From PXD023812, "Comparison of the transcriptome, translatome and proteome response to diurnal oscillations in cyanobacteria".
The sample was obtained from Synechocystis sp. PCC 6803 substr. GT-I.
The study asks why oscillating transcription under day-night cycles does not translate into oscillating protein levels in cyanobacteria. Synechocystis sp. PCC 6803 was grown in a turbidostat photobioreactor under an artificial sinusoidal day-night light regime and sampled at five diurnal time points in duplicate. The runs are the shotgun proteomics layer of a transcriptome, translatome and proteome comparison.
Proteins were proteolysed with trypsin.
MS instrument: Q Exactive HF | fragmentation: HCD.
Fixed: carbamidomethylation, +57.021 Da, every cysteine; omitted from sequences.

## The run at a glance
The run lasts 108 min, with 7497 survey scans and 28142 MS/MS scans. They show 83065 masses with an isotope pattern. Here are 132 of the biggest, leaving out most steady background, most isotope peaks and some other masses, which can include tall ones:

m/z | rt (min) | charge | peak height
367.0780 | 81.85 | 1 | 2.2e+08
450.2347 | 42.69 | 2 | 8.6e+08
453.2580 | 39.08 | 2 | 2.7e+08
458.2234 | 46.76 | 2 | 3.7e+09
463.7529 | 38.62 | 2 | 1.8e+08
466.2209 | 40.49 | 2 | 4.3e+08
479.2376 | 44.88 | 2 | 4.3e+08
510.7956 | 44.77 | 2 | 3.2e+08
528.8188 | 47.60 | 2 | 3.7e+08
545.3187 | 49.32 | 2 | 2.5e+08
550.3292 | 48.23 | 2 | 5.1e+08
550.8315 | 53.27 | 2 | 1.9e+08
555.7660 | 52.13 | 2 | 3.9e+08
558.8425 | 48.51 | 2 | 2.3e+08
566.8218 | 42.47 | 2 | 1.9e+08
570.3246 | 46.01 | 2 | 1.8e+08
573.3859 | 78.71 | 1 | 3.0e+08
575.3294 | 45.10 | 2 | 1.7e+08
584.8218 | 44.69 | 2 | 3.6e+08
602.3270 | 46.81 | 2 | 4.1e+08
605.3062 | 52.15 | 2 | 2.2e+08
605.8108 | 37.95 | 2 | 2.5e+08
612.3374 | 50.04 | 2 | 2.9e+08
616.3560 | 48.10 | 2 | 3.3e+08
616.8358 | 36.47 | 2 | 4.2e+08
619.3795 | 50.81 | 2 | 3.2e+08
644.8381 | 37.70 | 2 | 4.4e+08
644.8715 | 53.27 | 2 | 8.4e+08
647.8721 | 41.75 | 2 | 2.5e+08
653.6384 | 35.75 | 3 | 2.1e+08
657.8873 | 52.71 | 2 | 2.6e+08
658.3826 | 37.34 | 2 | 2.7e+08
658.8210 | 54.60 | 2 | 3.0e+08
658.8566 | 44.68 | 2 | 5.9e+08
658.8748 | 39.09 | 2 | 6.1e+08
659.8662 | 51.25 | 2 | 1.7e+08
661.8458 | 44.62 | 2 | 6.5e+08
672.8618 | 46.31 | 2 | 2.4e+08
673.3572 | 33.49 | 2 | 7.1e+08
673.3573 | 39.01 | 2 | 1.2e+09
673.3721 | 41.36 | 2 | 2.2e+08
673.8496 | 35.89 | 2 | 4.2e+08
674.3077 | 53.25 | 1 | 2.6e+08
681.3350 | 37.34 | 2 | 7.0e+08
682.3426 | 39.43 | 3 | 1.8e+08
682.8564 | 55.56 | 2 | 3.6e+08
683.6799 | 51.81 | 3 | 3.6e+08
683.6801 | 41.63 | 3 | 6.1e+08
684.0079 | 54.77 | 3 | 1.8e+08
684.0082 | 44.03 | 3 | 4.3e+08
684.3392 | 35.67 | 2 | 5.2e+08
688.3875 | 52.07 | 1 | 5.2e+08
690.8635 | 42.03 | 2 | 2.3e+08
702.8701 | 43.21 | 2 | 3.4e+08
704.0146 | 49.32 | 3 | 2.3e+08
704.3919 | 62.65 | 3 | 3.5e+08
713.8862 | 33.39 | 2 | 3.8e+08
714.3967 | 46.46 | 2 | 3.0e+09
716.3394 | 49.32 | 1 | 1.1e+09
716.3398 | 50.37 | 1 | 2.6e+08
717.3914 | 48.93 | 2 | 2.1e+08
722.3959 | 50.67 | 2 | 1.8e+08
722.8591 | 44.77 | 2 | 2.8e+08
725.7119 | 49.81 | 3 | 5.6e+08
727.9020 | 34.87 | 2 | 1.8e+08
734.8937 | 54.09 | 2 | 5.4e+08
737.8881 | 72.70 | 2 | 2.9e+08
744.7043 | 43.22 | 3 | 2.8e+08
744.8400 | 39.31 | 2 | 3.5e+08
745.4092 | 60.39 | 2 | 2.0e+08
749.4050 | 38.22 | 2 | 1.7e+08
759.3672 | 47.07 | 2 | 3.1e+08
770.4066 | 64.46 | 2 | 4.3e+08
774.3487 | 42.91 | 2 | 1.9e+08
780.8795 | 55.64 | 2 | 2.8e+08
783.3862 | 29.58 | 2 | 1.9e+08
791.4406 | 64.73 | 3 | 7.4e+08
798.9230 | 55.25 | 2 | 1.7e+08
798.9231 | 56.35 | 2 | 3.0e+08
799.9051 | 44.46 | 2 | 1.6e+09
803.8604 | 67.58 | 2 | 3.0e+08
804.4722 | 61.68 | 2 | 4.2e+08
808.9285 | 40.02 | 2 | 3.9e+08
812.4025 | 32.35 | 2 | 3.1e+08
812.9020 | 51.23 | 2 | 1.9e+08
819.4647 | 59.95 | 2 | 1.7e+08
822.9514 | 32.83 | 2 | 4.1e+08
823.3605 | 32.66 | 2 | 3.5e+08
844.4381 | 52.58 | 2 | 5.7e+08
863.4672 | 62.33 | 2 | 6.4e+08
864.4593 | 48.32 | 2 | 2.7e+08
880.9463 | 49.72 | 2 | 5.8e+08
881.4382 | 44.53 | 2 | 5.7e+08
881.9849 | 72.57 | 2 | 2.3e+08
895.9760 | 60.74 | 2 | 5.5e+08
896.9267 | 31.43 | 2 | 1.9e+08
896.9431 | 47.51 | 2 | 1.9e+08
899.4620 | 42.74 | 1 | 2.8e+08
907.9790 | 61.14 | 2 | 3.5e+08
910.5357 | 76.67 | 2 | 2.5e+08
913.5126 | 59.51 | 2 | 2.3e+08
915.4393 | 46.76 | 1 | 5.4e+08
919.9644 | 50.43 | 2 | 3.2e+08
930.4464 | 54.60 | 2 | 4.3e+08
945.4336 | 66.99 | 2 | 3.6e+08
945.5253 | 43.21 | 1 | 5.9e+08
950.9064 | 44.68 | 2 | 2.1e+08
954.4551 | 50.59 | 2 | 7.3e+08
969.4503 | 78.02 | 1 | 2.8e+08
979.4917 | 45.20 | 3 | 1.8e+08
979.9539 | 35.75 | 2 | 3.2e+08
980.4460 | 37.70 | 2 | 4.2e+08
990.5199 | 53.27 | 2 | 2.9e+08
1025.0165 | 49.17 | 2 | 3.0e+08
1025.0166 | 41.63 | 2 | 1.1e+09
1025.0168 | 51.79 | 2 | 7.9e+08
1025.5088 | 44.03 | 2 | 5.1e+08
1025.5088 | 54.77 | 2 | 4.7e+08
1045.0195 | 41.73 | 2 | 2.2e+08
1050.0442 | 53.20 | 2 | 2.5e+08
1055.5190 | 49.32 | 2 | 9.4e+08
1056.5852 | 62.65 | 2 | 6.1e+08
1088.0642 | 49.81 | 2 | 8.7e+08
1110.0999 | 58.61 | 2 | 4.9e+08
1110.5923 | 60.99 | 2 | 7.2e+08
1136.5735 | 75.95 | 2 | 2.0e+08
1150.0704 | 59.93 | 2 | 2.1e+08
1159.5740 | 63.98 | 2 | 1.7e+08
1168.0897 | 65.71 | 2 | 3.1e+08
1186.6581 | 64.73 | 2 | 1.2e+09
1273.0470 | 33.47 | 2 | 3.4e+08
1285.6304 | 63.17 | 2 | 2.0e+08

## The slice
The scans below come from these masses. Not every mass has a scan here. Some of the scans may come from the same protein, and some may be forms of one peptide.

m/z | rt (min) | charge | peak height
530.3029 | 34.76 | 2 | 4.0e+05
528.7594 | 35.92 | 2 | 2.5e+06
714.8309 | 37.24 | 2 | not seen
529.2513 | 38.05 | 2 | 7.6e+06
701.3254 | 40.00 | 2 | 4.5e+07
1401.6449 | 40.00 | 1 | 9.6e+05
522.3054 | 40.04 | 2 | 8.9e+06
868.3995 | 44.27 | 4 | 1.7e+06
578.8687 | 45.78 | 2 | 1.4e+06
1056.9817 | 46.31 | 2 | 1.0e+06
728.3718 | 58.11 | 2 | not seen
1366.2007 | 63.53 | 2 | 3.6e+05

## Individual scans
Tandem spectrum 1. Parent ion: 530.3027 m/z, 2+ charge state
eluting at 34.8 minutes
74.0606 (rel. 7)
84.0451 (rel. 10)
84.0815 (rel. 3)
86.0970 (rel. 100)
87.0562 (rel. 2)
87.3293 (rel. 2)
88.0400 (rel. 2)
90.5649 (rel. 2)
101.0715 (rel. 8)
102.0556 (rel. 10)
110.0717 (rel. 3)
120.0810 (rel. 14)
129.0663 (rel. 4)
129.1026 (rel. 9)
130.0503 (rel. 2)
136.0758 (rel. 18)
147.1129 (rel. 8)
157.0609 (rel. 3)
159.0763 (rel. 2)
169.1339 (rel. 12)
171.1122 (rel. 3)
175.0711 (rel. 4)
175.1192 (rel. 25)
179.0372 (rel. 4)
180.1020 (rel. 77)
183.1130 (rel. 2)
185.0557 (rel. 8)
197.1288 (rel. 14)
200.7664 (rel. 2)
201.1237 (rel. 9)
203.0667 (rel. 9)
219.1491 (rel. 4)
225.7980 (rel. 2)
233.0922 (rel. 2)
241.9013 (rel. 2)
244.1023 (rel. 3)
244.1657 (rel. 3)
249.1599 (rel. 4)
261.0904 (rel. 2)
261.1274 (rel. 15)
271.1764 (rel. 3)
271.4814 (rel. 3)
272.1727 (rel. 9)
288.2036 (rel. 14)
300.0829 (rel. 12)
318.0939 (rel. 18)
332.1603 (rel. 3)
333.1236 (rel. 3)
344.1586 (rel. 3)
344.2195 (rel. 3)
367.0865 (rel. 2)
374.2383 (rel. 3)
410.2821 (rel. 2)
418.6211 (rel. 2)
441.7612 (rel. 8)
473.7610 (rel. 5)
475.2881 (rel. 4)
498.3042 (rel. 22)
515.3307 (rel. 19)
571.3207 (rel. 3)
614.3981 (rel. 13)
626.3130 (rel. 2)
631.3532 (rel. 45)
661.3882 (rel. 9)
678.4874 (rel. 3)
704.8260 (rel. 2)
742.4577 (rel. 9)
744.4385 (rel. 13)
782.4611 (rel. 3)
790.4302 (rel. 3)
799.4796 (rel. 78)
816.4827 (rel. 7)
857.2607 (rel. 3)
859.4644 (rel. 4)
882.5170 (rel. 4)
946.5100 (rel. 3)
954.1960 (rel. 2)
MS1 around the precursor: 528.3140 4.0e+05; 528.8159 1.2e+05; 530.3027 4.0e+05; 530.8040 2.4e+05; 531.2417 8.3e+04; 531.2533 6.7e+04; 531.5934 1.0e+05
Matched peaks: Imm-Q-NH3 (84.0451); Imm-L/I (86.0970); Imm-N (87.0562); Imm-Q (101.0715); y_1 (175.1192); b_2-CH4SO (197.1288); b_2 (261.1274); y_2-NH3 (271.1764); y_2 (288.2036); internal M(+15.99)GQ (333.1236); y_8-CH4SO++ (441.7612); y_8++ (473.7610); y_4-NH3 (498.3042); y_4 (515.3307); y_5 (614.3981); y_6 (742.4577); y_7 (799.4796); y_8-CH4SO (882.5170); y_8 (946.5100)
Rank 1: LM(+15.99)GQVNLIR
P(correct): 99%
Source protein: Aklaviketone reductase (sll1825, P73288)

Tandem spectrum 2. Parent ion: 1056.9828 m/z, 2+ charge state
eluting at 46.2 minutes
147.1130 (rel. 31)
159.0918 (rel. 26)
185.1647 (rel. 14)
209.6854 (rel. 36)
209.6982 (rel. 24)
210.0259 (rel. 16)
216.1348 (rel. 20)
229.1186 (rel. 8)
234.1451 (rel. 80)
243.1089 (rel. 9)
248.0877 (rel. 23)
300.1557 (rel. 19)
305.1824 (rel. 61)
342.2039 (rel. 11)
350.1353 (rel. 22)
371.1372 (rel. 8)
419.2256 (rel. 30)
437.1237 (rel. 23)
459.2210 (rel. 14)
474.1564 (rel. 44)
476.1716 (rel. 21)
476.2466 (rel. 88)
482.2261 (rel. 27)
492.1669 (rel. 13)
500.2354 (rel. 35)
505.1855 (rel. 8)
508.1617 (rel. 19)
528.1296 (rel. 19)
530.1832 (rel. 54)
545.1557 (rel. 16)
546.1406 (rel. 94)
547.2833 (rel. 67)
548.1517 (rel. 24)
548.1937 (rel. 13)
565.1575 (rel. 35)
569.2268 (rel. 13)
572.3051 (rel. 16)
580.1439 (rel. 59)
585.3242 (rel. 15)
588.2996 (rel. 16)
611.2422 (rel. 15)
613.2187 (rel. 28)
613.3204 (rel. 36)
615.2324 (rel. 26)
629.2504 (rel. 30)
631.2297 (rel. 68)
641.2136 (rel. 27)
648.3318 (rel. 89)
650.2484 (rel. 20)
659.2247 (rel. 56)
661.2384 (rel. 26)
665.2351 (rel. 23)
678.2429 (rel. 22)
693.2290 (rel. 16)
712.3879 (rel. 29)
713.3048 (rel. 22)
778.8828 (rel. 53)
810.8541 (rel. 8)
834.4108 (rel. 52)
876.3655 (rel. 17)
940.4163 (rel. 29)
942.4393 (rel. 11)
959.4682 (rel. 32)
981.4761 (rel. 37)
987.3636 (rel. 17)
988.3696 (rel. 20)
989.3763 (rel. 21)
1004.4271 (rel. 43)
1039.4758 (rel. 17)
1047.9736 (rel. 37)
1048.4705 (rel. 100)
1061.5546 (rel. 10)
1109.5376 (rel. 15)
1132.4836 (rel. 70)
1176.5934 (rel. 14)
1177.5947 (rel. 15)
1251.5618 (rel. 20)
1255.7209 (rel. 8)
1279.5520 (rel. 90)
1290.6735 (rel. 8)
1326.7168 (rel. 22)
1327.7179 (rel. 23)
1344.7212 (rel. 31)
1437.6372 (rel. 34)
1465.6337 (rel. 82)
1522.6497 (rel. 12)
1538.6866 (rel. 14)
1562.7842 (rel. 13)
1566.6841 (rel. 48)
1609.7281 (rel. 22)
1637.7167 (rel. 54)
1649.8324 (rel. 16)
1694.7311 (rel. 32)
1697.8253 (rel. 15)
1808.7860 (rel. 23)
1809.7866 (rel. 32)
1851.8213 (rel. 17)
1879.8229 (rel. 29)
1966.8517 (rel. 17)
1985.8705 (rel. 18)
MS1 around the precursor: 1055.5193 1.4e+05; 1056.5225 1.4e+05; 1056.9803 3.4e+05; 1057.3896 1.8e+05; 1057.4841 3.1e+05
Matched peaks: y_1 (147.1130); Imm-W (159.0918); y_2-H2O (216.1348); y_2 (234.1451); internal AGN (243.1089); y_3 (305.1824); b_3 (371.1372); y_4 (419.2256); y_5-NH3 (459.2210); y_5 (476.2466); y_6 (547.2833); y_7 (648.3318); b_6 (713.3048); y_13++ (778.8828); b_13-NH3++ (810.8541); y_8 (834.4108); b_7 (876.3655); b_16++ (940.4163); y_9 (981.4761); b_8 (1004.4271); precursor-H2O++ (1047.9736); precursor-NH3++ (1048.4705); y_10 (1109.5376); b_9 (1132.4836); a_10 (1251.5618); b_10 (1279.5520); a_11 (1437.6372); b_11 (1465.6337); a_12 (1538.6866); b_12 (1566.6841); a_13 (1609.7281); b_13 (1637.7167); b_14 (1694.7311); b_15 (1808.7860); b_15 iso1 (1809.7866); a_16 (1851.8213); b_16 (1879.8229); b_17 (1966.8517)
Rank 1: (-17.03)-QVCADRYQQFWTAGNASK
P(correct): 99%
Source protein: Fructose-bisphosphate aldolase class 2 (fbaA, Q55664)

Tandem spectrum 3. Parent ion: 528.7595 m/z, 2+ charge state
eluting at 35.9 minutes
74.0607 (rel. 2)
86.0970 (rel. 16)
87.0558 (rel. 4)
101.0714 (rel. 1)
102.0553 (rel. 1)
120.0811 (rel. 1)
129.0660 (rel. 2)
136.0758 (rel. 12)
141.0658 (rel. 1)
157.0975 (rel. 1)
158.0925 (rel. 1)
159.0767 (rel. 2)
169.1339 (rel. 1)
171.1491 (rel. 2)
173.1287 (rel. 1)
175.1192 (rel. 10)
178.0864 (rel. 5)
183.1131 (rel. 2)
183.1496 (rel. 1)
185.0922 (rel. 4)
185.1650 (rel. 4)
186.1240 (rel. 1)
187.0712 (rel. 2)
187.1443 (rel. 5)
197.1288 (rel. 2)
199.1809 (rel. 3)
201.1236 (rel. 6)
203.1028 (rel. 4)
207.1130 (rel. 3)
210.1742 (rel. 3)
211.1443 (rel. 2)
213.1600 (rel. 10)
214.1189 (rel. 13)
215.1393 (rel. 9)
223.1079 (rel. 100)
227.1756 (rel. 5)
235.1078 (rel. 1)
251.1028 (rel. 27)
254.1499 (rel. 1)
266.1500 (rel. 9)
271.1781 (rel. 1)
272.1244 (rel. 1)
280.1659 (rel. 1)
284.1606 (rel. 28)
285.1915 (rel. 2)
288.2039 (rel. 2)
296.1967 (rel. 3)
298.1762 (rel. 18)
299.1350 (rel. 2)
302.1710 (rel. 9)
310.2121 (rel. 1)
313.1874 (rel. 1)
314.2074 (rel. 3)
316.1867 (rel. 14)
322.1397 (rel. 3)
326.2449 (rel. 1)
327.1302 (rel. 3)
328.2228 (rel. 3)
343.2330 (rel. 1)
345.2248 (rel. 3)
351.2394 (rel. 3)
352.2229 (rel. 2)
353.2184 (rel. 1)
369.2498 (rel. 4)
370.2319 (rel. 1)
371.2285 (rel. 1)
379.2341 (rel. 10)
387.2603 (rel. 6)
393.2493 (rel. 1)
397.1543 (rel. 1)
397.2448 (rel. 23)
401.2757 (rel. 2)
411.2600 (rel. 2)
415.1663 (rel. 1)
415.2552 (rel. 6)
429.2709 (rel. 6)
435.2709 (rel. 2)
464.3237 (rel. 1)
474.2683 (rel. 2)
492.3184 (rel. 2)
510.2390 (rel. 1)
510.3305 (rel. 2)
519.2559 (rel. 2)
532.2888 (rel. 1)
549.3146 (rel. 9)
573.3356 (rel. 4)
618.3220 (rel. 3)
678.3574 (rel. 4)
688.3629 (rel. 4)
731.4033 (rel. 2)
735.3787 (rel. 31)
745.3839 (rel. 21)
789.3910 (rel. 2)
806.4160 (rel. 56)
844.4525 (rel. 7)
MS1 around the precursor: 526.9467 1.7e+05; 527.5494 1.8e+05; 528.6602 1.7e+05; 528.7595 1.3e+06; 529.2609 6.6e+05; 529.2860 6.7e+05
Matched peaks: Imm-L/I (86.0970); Imm-N (87.0558); internal AG-CO (101.0714); Imm-E (102.0553); Imm-F (120.0811); internal AG (129.0660); Imm-Y (136.0758); y_1-NH3 (158.0925); internal GE-CO (159.0767); y_1 (175.1192); internal GE (187.0712); internal YA-CO (207.1130); a_2 (223.1079); internal YA (235.1078); b_2 (251.1028); y_2-NH3 (271.1781); y_2 (288.2039); b_3 (322.1397); y_3 (435.2709); y_4-NH3 (532.2888); y_4 (549.3146); y_5 (678.3574); y_6 (735.3787); y_7-NH3 (789.3910); y_7 (806.4160)
Rank 1: SYAGENFLR
P(correct): 99%
Source protein: Fructose-bisphosphate aldolase class 2 (fbaA, Q55664)
Likely also present: GGVVGDVEGLR (2+), giving b_3 (214.1189); b_4 (313.1874); y_3 (345.2248); y_4 (474.2683); y_5 (573.3356); y_6 (688.3629); y_7 (745.3839); y_8 (844.4525)

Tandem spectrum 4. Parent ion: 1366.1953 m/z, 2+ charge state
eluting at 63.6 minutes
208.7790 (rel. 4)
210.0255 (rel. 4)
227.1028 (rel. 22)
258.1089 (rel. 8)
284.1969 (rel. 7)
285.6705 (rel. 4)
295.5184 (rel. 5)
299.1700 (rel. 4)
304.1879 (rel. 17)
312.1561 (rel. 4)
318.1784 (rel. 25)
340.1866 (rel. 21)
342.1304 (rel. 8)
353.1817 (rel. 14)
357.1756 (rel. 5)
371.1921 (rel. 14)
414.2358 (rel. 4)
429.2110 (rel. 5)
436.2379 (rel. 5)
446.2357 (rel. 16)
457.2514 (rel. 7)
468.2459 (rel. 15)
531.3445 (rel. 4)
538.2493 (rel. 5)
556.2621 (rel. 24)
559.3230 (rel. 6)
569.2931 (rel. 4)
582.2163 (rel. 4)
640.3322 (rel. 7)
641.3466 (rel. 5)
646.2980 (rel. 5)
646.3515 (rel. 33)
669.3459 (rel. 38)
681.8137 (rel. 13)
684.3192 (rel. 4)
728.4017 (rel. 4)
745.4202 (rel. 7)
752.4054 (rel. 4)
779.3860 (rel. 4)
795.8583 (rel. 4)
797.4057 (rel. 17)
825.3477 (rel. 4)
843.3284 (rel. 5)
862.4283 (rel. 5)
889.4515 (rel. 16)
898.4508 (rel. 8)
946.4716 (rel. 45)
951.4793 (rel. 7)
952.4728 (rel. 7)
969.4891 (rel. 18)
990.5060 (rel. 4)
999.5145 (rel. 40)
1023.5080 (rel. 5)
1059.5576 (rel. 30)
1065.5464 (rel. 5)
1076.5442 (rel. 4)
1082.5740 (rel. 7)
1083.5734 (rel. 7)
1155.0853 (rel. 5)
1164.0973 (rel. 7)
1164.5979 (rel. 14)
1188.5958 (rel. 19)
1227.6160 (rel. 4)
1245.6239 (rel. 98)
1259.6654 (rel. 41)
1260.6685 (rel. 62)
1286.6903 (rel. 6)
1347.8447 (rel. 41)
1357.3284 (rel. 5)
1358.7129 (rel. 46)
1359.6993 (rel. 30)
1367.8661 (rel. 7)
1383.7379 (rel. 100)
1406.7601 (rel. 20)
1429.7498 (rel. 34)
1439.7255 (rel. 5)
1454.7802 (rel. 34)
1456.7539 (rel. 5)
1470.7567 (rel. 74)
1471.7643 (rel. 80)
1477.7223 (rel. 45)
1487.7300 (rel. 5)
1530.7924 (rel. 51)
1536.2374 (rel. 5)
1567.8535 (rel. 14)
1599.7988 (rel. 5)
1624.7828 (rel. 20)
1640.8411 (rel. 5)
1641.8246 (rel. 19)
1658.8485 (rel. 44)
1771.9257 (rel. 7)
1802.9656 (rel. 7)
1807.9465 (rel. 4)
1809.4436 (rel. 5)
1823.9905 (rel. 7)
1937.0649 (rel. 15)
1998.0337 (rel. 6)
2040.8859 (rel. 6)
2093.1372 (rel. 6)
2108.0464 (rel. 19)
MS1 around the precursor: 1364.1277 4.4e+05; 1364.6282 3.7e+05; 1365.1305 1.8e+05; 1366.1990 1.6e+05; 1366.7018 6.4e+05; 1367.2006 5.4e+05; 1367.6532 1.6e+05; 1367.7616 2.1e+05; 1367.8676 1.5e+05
Matched peaks: no ion series assigned
Rank 1: unidentified

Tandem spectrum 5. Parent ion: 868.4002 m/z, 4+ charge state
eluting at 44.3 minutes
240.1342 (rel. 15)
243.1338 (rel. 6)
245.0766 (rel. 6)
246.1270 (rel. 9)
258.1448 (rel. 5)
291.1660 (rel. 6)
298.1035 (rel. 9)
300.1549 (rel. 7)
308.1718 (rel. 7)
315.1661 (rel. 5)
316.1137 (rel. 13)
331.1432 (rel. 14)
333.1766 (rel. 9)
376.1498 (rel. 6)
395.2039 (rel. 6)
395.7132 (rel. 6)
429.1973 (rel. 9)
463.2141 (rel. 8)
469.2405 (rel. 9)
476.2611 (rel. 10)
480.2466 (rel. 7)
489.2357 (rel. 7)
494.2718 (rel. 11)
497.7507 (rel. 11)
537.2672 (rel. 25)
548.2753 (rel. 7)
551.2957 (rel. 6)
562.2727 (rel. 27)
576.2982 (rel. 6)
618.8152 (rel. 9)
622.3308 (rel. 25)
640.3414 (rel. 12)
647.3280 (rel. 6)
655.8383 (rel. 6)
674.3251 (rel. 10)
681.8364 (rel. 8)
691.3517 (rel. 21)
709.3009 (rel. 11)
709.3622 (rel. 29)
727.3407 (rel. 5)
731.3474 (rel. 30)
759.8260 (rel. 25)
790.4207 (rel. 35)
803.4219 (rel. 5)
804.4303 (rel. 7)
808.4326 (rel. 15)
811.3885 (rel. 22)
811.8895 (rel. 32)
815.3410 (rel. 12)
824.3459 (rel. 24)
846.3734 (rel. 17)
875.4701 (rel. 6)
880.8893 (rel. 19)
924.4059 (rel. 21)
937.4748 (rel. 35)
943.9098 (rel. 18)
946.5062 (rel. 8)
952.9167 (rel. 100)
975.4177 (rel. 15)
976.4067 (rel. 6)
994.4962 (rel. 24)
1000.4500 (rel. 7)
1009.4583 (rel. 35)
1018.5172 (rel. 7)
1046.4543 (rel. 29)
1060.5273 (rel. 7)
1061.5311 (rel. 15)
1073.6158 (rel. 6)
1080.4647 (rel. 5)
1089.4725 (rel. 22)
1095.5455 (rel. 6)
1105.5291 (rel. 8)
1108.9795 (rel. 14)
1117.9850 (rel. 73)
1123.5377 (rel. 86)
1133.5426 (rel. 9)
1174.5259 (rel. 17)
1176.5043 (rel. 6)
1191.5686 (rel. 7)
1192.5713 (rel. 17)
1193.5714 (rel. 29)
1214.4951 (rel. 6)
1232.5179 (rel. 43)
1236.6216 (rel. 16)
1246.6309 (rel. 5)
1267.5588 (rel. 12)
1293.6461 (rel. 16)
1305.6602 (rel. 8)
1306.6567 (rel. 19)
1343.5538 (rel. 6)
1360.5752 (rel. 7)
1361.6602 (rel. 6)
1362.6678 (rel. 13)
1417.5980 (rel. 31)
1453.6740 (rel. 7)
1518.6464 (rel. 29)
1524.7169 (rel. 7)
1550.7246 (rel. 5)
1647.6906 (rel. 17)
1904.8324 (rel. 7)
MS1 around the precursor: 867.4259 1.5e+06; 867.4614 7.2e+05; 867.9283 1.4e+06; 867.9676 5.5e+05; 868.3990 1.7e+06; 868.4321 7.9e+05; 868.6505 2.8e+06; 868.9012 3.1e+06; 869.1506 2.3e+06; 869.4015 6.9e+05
Matched peaks: internal ASV-H2O (240.1342); internal EL (243.1338); internal ED (245.0766); internal ASV (258.1448); internal EGE-H2O (298.1035); internal GEL (300.1549); b_3 (308.1718); y_3-H2O (315.1661); internal EGE (316.1137); internal LGC (331.1432); y_3 (333.1766); b_4 (395.2039); b_9-H2O++ (395.7132); internal EGEL (429.1973); y_4-NH3 (463.2141); b_10++ (469.2405); b_5-H2O (476.2611); y_4 (480.2466); b_5 (494.2718); b_11++ (497.7507); y_5 (537.2672); b_6 (551.2957); b_12++ (562.2727); b_13++ (618.8152); b_7 (622.3308); b_14++ (647.3280); y_6 (674.3251); b_8-H2O (691.3517); y_14++ (709.3009); b_8 (709.3622); b_15++ (727.3407); y_7 (731.3474); y_15++ (759.8260); b_9-H2O (790.4207); b_9 (808.4326); y_16-H2O++ (815.3410); y_16++ (824.3459); y_8 (846.3734); y_17++ (880.8893); y_18++ (924.4059); b_10 (937.4748); y_19-H2O++ (943.9098); y_19++ (952.9167); y_9 (975.4177); b_11 (994.4962); y_20-H2O++ (1000.4500); y_20++ (1009.4583); y_10 (1046.4543); y_21-H2O++ (1080.4647); y_21++ (1089.4725); a_12 (1095.5455); b_12-H2O (1105.5291); y_22-H2O++ (1108.9795); y_22++ (1117.9850); b_12 (1123.5377); y_23++ (1174.5259); y_12 (1232.5179); b_13 (1236.6216); y_25++ (1267.5588); b_14 (1293.6461); y_13-NH3 (1343.5538); y_13 (1360.5752); y_14 (1417.5980); b_15 (1453.6740); y_15 (1518.6464); y_16 (1647.6906); y_19 (1904.8324)
Rank 1: VAHSVGASVEGELGCLGSLETGQGEAEDGHGFEGK
P(correct): 99%
Source protein: Fructose-bisphosphate aldolase class 2 (fbaA, Q55664)

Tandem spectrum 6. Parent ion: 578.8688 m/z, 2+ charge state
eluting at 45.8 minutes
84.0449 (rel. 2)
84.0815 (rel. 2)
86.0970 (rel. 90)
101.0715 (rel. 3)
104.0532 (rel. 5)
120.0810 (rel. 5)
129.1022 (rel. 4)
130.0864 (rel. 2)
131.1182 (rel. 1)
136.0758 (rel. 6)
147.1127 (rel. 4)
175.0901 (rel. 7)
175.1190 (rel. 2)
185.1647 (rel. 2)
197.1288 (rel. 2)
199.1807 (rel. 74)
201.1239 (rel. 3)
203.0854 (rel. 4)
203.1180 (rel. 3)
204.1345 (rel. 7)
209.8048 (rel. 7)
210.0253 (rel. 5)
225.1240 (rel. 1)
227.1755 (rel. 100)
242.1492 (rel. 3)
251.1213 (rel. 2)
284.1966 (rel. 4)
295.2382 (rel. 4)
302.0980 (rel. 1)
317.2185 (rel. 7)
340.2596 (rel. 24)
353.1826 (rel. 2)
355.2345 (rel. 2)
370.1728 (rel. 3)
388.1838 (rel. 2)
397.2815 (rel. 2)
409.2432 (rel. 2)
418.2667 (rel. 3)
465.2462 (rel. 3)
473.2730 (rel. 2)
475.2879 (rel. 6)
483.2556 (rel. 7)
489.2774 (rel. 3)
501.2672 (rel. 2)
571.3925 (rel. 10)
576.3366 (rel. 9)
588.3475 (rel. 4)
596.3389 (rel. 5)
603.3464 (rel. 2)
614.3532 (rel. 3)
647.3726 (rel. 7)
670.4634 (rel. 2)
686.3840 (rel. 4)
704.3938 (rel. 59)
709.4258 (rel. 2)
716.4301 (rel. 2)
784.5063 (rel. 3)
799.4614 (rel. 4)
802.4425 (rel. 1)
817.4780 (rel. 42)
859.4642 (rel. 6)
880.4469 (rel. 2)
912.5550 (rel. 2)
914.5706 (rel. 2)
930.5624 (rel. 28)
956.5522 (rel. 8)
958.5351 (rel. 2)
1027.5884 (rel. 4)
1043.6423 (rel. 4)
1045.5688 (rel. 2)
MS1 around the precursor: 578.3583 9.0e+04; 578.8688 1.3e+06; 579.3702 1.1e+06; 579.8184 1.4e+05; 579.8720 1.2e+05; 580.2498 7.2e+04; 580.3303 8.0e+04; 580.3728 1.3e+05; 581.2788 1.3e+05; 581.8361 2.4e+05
Matched peaks: Imm-K-NH3 (84.0815); Imm-L/I (86.0970); y_1-H2O (129.1022); y_1-NH3 (130.0864); y_1 (147.1127); a_2 (199.1807); y_2 (204.1345); b_2 (227.1755); internal IGA (242.1492); internal IIG (284.1966); y_3 (317.2185); b_3 (340.2596); internal IIGA (355.2345); internal LIIG (397.2815); y_9++ (409.2432); y_4 (418.2667); y_5 (475.2879); y_6 (576.3366); y_7 (647.3726); y_8-H2O (686.3840); y_8 (704.3938); y_9-H2O (799.4614); y_9 (817.4780); y_10-H2O (912.5550); y_10 (930.5624); y_11 (1043.6423)
Rank 1: ILIIGATGTIGK
P(correct): 99%
Source protein: Aklaviketone reductase (sll1825, P73288)

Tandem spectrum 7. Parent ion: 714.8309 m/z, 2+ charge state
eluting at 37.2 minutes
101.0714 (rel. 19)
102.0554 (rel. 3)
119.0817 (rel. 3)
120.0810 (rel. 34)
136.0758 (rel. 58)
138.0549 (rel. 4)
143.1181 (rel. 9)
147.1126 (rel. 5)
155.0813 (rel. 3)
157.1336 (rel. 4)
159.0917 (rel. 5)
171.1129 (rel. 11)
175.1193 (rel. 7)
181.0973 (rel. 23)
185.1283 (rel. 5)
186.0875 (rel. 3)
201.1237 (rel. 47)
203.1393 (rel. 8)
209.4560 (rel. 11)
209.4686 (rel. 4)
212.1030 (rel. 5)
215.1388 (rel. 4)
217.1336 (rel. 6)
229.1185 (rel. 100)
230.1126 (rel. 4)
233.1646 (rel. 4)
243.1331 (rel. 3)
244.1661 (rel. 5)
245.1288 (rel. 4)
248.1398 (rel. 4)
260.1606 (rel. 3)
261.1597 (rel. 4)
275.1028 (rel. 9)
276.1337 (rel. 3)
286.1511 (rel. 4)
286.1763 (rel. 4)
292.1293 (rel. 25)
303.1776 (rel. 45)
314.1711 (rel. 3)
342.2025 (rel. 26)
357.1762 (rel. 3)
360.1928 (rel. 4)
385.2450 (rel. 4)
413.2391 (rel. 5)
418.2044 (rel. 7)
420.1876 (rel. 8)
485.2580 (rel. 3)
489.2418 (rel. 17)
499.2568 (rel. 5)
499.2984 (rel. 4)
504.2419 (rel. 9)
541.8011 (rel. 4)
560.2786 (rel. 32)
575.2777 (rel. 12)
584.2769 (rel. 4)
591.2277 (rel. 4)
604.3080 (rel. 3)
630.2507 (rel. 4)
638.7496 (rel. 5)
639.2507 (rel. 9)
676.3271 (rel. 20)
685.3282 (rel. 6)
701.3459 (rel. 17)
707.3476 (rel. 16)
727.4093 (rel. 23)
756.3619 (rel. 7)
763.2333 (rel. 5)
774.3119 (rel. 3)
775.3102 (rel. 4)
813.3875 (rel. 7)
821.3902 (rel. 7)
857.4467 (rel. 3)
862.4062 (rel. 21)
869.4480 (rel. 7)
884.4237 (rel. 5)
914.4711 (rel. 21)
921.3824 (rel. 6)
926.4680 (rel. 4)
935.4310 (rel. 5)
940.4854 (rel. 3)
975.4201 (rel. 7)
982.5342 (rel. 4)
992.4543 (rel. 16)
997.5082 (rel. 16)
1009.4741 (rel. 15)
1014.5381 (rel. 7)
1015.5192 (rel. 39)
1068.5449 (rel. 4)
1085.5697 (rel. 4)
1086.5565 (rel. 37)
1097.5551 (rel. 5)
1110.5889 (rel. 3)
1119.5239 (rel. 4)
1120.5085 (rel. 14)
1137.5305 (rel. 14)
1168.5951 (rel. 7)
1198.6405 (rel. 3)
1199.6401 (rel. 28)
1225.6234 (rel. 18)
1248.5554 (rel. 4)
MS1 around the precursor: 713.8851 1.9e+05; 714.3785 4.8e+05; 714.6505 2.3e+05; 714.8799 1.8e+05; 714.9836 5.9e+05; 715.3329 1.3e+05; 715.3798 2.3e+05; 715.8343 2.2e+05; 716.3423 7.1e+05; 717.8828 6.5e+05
Matched peaks: Imm-Q (101.0714); Imm-F (120.0810); Imm-Y (136.0758); y_1 (147.1126); Imm-W (159.0917); internal TAG-H2O (212.1030); internal TAG (230.1126); b_2-NH3 (275.1028); b_2 (292.1293); b_3 (420.1876); y_5 (504.2419); y_6 (575.2777); y_7 (676.3271); y_8 (862.4062); y_9-NH3 (992.4543); y_9 (1009.4741); y_10-H2O (1119.5239); y_10-NH3 (1120.5085); y_10 (1137.5305); y_11-NH3 (1248.5554)
Rank 1: YQQFWTAGNAS(+27.99)K
P(correct): 85%
Source protein: Fructose-bisphosphate aldolase class 2 (fbaA, Q55664)

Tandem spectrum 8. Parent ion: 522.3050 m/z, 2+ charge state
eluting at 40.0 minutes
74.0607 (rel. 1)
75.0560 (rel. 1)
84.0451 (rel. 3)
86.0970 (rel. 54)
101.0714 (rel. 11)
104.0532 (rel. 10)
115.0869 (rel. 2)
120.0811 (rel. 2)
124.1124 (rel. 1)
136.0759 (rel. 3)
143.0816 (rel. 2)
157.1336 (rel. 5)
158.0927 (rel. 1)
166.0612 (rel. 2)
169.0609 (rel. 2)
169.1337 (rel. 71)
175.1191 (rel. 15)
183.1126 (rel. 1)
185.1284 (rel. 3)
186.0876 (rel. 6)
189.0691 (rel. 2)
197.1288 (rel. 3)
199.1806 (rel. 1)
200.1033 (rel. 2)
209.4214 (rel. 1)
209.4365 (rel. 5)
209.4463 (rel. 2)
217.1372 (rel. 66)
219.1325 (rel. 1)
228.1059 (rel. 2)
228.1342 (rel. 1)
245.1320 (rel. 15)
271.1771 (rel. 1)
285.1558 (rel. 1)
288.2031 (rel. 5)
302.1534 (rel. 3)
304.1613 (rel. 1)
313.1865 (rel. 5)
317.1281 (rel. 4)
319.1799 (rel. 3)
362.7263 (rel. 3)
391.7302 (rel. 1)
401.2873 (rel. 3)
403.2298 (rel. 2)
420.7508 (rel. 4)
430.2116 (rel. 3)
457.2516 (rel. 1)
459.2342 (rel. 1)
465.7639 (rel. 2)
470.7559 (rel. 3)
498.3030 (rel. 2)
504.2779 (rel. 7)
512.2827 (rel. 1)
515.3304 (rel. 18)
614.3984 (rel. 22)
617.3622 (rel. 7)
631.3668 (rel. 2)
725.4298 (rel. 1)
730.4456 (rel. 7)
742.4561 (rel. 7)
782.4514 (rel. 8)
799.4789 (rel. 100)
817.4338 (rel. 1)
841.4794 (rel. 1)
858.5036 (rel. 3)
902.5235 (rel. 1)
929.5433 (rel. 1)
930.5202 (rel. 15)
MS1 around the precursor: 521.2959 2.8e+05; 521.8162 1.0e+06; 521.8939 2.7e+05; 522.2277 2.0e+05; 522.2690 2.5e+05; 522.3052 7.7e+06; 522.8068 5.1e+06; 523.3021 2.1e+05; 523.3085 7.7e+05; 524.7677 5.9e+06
Compared with scan 1, this peptide measures about 16.00 Da lighter. Recurring here: scan 1's y_1, y_2, y_4, y_5, y_6 and y_7. Moved by the same mass, divided by the ion's charge: that scan's b_2 to 245.1320, y_8 to 930.5202, y_8++ to 465.7639.
Matched peaks: Imm-Q-NH3 (84.0451); Imm-L/I (86.0970); Imm-Q (101.0714); Imm-M (104.0532); y_1-NH3 (158.0927); y_1 (175.1191); internal GQ (186.0876); internal MG (189.0691); a_2 (217.1372); internal QV (228.1342); b_2 (245.1320); y_2-NH3 (271.1771); internal GQV (285.1558); y_2 (288.2031); b_3 (302.1534); internal MGQ (317.1281); y_7-NH3++ (391.7302); y_3 (401.2873); b_4 (430.2116); y_8-NH3++ (457.2516); y_8++ (465.7639); y_4-NH3 (498.3030); y_4 (515.3304); y_5 (614.3984); y_6-NH3 (725.4298); y_6 (742.4561); y_7-NH3 (782.4514); y_7 (799.4789); y_8 (930.5202)
Rank 1: LMGQVNLIR
P(correct): 99%
Source protein: Aklaviketone reductase (sll1825, P73288)
Likely also present: LAQLLTVER (2+), giving b_2 (185.1284); y_2 (304.1613); b_3 (313.1865); y_3 (403.2298); y_4 (504.2779); y_5 (617.3622); y_6 (730.4456); y_7 (858.5036); y_8 (929.5433)

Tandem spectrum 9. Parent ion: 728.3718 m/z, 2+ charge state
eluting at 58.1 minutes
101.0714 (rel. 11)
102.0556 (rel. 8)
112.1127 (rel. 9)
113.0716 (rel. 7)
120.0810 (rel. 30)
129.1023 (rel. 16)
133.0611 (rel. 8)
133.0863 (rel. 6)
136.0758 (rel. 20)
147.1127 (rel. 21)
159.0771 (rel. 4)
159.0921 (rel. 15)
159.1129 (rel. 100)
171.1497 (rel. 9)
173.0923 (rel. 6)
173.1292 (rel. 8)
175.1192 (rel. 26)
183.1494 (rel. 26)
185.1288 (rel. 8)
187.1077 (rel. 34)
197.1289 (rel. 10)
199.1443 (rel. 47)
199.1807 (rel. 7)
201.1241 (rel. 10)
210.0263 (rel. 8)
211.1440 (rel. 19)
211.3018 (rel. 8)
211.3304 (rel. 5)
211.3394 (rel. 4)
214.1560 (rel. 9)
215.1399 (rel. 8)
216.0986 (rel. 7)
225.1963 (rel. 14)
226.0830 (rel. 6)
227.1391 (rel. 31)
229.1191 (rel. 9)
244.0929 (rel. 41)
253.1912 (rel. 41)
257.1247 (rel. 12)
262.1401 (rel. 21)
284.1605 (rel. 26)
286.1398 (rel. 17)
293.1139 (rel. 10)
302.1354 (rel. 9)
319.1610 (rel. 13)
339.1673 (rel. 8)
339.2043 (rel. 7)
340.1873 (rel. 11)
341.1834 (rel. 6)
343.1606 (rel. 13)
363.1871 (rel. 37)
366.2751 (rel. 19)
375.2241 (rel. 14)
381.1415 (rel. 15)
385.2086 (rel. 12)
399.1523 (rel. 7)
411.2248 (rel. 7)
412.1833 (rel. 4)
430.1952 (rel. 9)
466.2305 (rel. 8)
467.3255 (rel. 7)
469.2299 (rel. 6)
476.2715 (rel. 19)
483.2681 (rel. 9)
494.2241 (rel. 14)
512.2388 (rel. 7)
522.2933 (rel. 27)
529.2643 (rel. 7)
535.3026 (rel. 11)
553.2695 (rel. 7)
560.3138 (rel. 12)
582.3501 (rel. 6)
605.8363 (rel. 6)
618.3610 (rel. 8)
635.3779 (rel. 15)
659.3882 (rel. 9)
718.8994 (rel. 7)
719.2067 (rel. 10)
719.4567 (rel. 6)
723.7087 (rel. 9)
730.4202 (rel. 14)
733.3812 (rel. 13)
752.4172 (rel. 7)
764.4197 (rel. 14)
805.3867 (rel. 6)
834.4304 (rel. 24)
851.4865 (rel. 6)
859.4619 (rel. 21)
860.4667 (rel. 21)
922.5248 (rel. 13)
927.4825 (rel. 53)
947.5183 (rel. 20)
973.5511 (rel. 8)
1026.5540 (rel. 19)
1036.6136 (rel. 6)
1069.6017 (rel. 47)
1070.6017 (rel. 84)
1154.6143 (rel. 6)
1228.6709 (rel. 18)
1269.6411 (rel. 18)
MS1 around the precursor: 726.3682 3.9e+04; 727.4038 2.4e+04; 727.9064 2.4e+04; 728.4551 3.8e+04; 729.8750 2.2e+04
Matched peaks: Imm-Q (101.0714); Imm-E (102.0556); Imm-F (120.0810); y_1-H2O (129.1023); Imm-Y (136.0758); y_1 (147.1127); a_2 (159.1129); b_2 (187.1077); y_2 (262.1401); b_3 (302.1354); internal VDQ (343.1606); y_3 (375.2241); b_4-H2O (412.1833); b_4 (430.1952); b_5-NH3 (512.2388); y_4 (522.2933); b_5 (529.2643); internal YEIF (553.2695); y_5 (635.3779); y_6 (764.4197); y_7 (927.4825); y_8 (1026.5540); y_9 (1154.6143); y_10 (1269.6411)
Rank 1: SVDQVYEIFLDK
P(correct): 99%
Source protein: Protease 4 (sppA, P73689)

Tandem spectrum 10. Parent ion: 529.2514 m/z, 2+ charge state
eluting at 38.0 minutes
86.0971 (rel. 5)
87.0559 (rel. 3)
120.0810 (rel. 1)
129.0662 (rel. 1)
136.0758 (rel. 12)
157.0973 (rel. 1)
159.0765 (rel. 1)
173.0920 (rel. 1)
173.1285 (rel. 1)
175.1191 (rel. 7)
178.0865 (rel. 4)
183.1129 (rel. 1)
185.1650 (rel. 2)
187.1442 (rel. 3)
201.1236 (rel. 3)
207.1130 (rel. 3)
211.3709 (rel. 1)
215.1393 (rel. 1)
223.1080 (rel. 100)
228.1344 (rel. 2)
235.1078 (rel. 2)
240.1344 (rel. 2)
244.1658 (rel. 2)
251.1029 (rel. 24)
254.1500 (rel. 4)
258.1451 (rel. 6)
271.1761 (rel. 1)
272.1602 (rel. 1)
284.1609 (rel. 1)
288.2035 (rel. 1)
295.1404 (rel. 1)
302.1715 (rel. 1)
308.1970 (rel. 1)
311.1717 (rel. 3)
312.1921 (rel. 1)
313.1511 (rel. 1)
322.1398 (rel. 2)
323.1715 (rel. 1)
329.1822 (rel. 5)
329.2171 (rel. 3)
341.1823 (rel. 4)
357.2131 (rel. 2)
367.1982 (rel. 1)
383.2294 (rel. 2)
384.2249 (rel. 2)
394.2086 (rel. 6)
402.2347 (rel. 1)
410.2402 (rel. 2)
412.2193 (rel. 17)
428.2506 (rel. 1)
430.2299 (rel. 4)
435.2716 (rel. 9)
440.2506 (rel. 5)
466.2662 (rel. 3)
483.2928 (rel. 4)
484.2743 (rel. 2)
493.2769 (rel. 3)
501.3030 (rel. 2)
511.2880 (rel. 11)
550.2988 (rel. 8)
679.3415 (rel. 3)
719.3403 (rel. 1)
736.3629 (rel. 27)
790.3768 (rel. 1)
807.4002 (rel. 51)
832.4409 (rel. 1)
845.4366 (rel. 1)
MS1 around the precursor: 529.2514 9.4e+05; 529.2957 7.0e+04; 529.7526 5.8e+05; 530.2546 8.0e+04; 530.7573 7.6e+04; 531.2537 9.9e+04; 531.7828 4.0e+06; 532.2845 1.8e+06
Relative to scan 3, the neutral mass is about 0.98 Da heavier. The peaks in common include scan 3's b_2, b_3, y_1, y_2 and y_3. Moved by the same mass: that scan's y_4 to 550.2988, y_5 to 679.3415, y_6 to 736.3629, y_7 to 807.4002.
Matched peaks: Imm-L/I (86.0971); Imm-F (120.0810); internal AG (129.0662); Imm-Y (136.0758); y_1 (175.1191); internal YA-CO (207.1130); a_2 (223.1080); internal YA (235.1078); b_2 (251.1029); y_2-NH3 (271.1761); y_2 (288.2035); b_3 (322.1398); y_3 (435.2716); y_4 (550.2988); y_5 (679.3415); y_6-NH3 (719.3403); y_6 (736.3629); y_7-NH3 (790.3768); y_7 (807.4002)
Rank 1: SYAGEN(+0.98)FLR
P(correct): 99%
Source protein: Fructose-bisphosphate aldolase class 2 (fbaA, Q55664)

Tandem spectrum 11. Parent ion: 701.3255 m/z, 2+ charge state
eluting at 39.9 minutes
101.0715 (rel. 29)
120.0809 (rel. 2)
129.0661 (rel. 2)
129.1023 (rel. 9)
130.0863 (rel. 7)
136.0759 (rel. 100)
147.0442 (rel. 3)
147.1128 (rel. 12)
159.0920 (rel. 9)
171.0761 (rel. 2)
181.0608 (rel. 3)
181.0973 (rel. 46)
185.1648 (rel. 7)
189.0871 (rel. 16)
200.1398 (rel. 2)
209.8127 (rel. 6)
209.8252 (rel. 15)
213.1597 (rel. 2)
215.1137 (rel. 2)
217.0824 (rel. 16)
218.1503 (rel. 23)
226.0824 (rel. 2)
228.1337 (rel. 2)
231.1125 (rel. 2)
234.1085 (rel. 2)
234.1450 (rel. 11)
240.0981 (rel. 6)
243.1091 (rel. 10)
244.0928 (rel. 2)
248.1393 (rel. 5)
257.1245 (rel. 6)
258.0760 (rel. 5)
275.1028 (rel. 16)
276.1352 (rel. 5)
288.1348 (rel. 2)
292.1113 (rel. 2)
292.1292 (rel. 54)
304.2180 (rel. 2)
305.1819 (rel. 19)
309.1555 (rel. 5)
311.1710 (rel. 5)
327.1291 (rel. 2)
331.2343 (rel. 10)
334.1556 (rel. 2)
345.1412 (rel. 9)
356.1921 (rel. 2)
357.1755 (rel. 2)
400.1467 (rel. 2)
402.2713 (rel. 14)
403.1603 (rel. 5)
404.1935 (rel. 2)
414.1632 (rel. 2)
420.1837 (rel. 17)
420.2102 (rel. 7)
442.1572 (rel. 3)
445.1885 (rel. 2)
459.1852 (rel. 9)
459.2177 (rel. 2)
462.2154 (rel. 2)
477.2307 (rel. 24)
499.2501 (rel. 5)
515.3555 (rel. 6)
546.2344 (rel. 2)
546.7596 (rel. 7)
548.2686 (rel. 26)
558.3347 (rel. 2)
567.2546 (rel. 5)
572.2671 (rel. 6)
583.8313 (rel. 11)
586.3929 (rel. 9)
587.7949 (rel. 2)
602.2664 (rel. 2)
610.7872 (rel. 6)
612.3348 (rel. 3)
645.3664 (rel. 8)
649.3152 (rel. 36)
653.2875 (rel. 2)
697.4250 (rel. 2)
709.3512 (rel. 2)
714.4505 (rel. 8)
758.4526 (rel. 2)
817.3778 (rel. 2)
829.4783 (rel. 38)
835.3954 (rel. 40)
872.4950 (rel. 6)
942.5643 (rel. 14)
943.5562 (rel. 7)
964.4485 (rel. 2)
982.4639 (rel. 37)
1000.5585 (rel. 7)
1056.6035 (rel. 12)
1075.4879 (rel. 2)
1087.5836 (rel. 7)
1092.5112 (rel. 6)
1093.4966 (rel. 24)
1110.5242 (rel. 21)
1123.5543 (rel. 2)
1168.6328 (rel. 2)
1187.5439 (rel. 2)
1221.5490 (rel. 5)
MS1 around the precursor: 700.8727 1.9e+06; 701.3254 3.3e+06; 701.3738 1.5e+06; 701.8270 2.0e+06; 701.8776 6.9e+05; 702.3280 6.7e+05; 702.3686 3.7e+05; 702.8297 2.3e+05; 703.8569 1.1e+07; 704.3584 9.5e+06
Relative to scan 7, the neutral mass is about 27.01 Da lighter. The peaks in common include scan 7's b_2, b_3 and y_1. Moved by the same mass: scan 7's y_5 to 477.2307, y_6 to 548.2686, y_7 to 649.3152, y_8 to 835.3954, y_9 to 982.4639.
Matched peaks: Imm-Q (101.0715); Imm-F (120.0809); internal AG (129.0661); y_1-H2O (129.1023); y_1-NH3 (130.0863); Imm-Y (136.0759); y_1 (147.1128); Imm-W (159.0920); y_2 (234.1450); internal AGN(+0.98) (244.0928); internal QF-CO (248.1393); internal QQ (257.1245); b_2-NH3 (275.1028); internal QF (276.1352); internal WT (288.1348); b_2 (292.1292); y_3 (305.1819); internal FW (334.1556); internal TAGN(+0.98) (345.1412); b_3-NH3 (403.1603); internal QQF (404.1935); b_3 (420.1837); y_4 (420.2102); y_5-H2O (459.2177); internal QFW (462.2154); y_5 (477.2307); y_10-H2O++ (546.7596); y_6 (548.2686); b_4 (567.2546); y_11-H2O++ (610.7872); y_7 (649.3152); y_8-H2O (817.3778); y_8 (835.3954); y_9 (982.4639); y_10-H2O (1092.5112); y_10-NH3 (1093.4966); y_10 (1110.5242); y_11-NH3 (1221.5490)
Rank 1: YQQFWTAGN(+0.98)ASK
P(correct): 99%
Source protein: Fructose-bisphosphate aldolase class 2 (fbaA, Q55664)

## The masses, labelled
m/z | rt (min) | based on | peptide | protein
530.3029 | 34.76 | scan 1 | LM(+15.99)GQVNLIR | Aklaviketone reductase (P73288)
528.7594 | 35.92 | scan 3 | SYAGENFLR | fbaA
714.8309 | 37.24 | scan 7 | YQQFWTAGNAS(+27.99)K | fbaA
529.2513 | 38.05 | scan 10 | SYAGEN(+0.98)FLR | fbaA
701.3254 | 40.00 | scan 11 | YQQFWTAGN(+0.98)ASK | fbaA
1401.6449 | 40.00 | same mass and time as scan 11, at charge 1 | YQQFWTAGN(+0.98)ASK | fbaA
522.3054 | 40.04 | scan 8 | LMGQVNLIR | Aklaviketone reductase (P73288)
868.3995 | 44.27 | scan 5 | VAHSVGASVEGELGCLGSLETGQGEAEDGHGFEGK | fbaA
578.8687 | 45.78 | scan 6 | ILIIGATGTIGK | Aklaviketone reductase (P73288)
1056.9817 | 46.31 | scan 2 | (-17.03)-QVCADRYQQFWTAGNASK | fbaA
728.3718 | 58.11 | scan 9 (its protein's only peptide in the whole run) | SVDQVYEIFLDK | sppA (rests on one peptide)
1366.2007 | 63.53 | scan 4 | unlabelled | -

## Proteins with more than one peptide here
- Scans 1, 6 and 8: 2 peptides of Aklaviketone reductase (sll1825, P73288). These scans cover residues 17-28 and 101-109 of its 210 residues.
- Scans 2, 3, 5, 7, 10 and 11: 4 peptides of Fructose-bisphosphate aldolase class 2 (fbaA, Q55664). These scans cover residues 55-63, 131-165 and 314-331 of its 359 residues.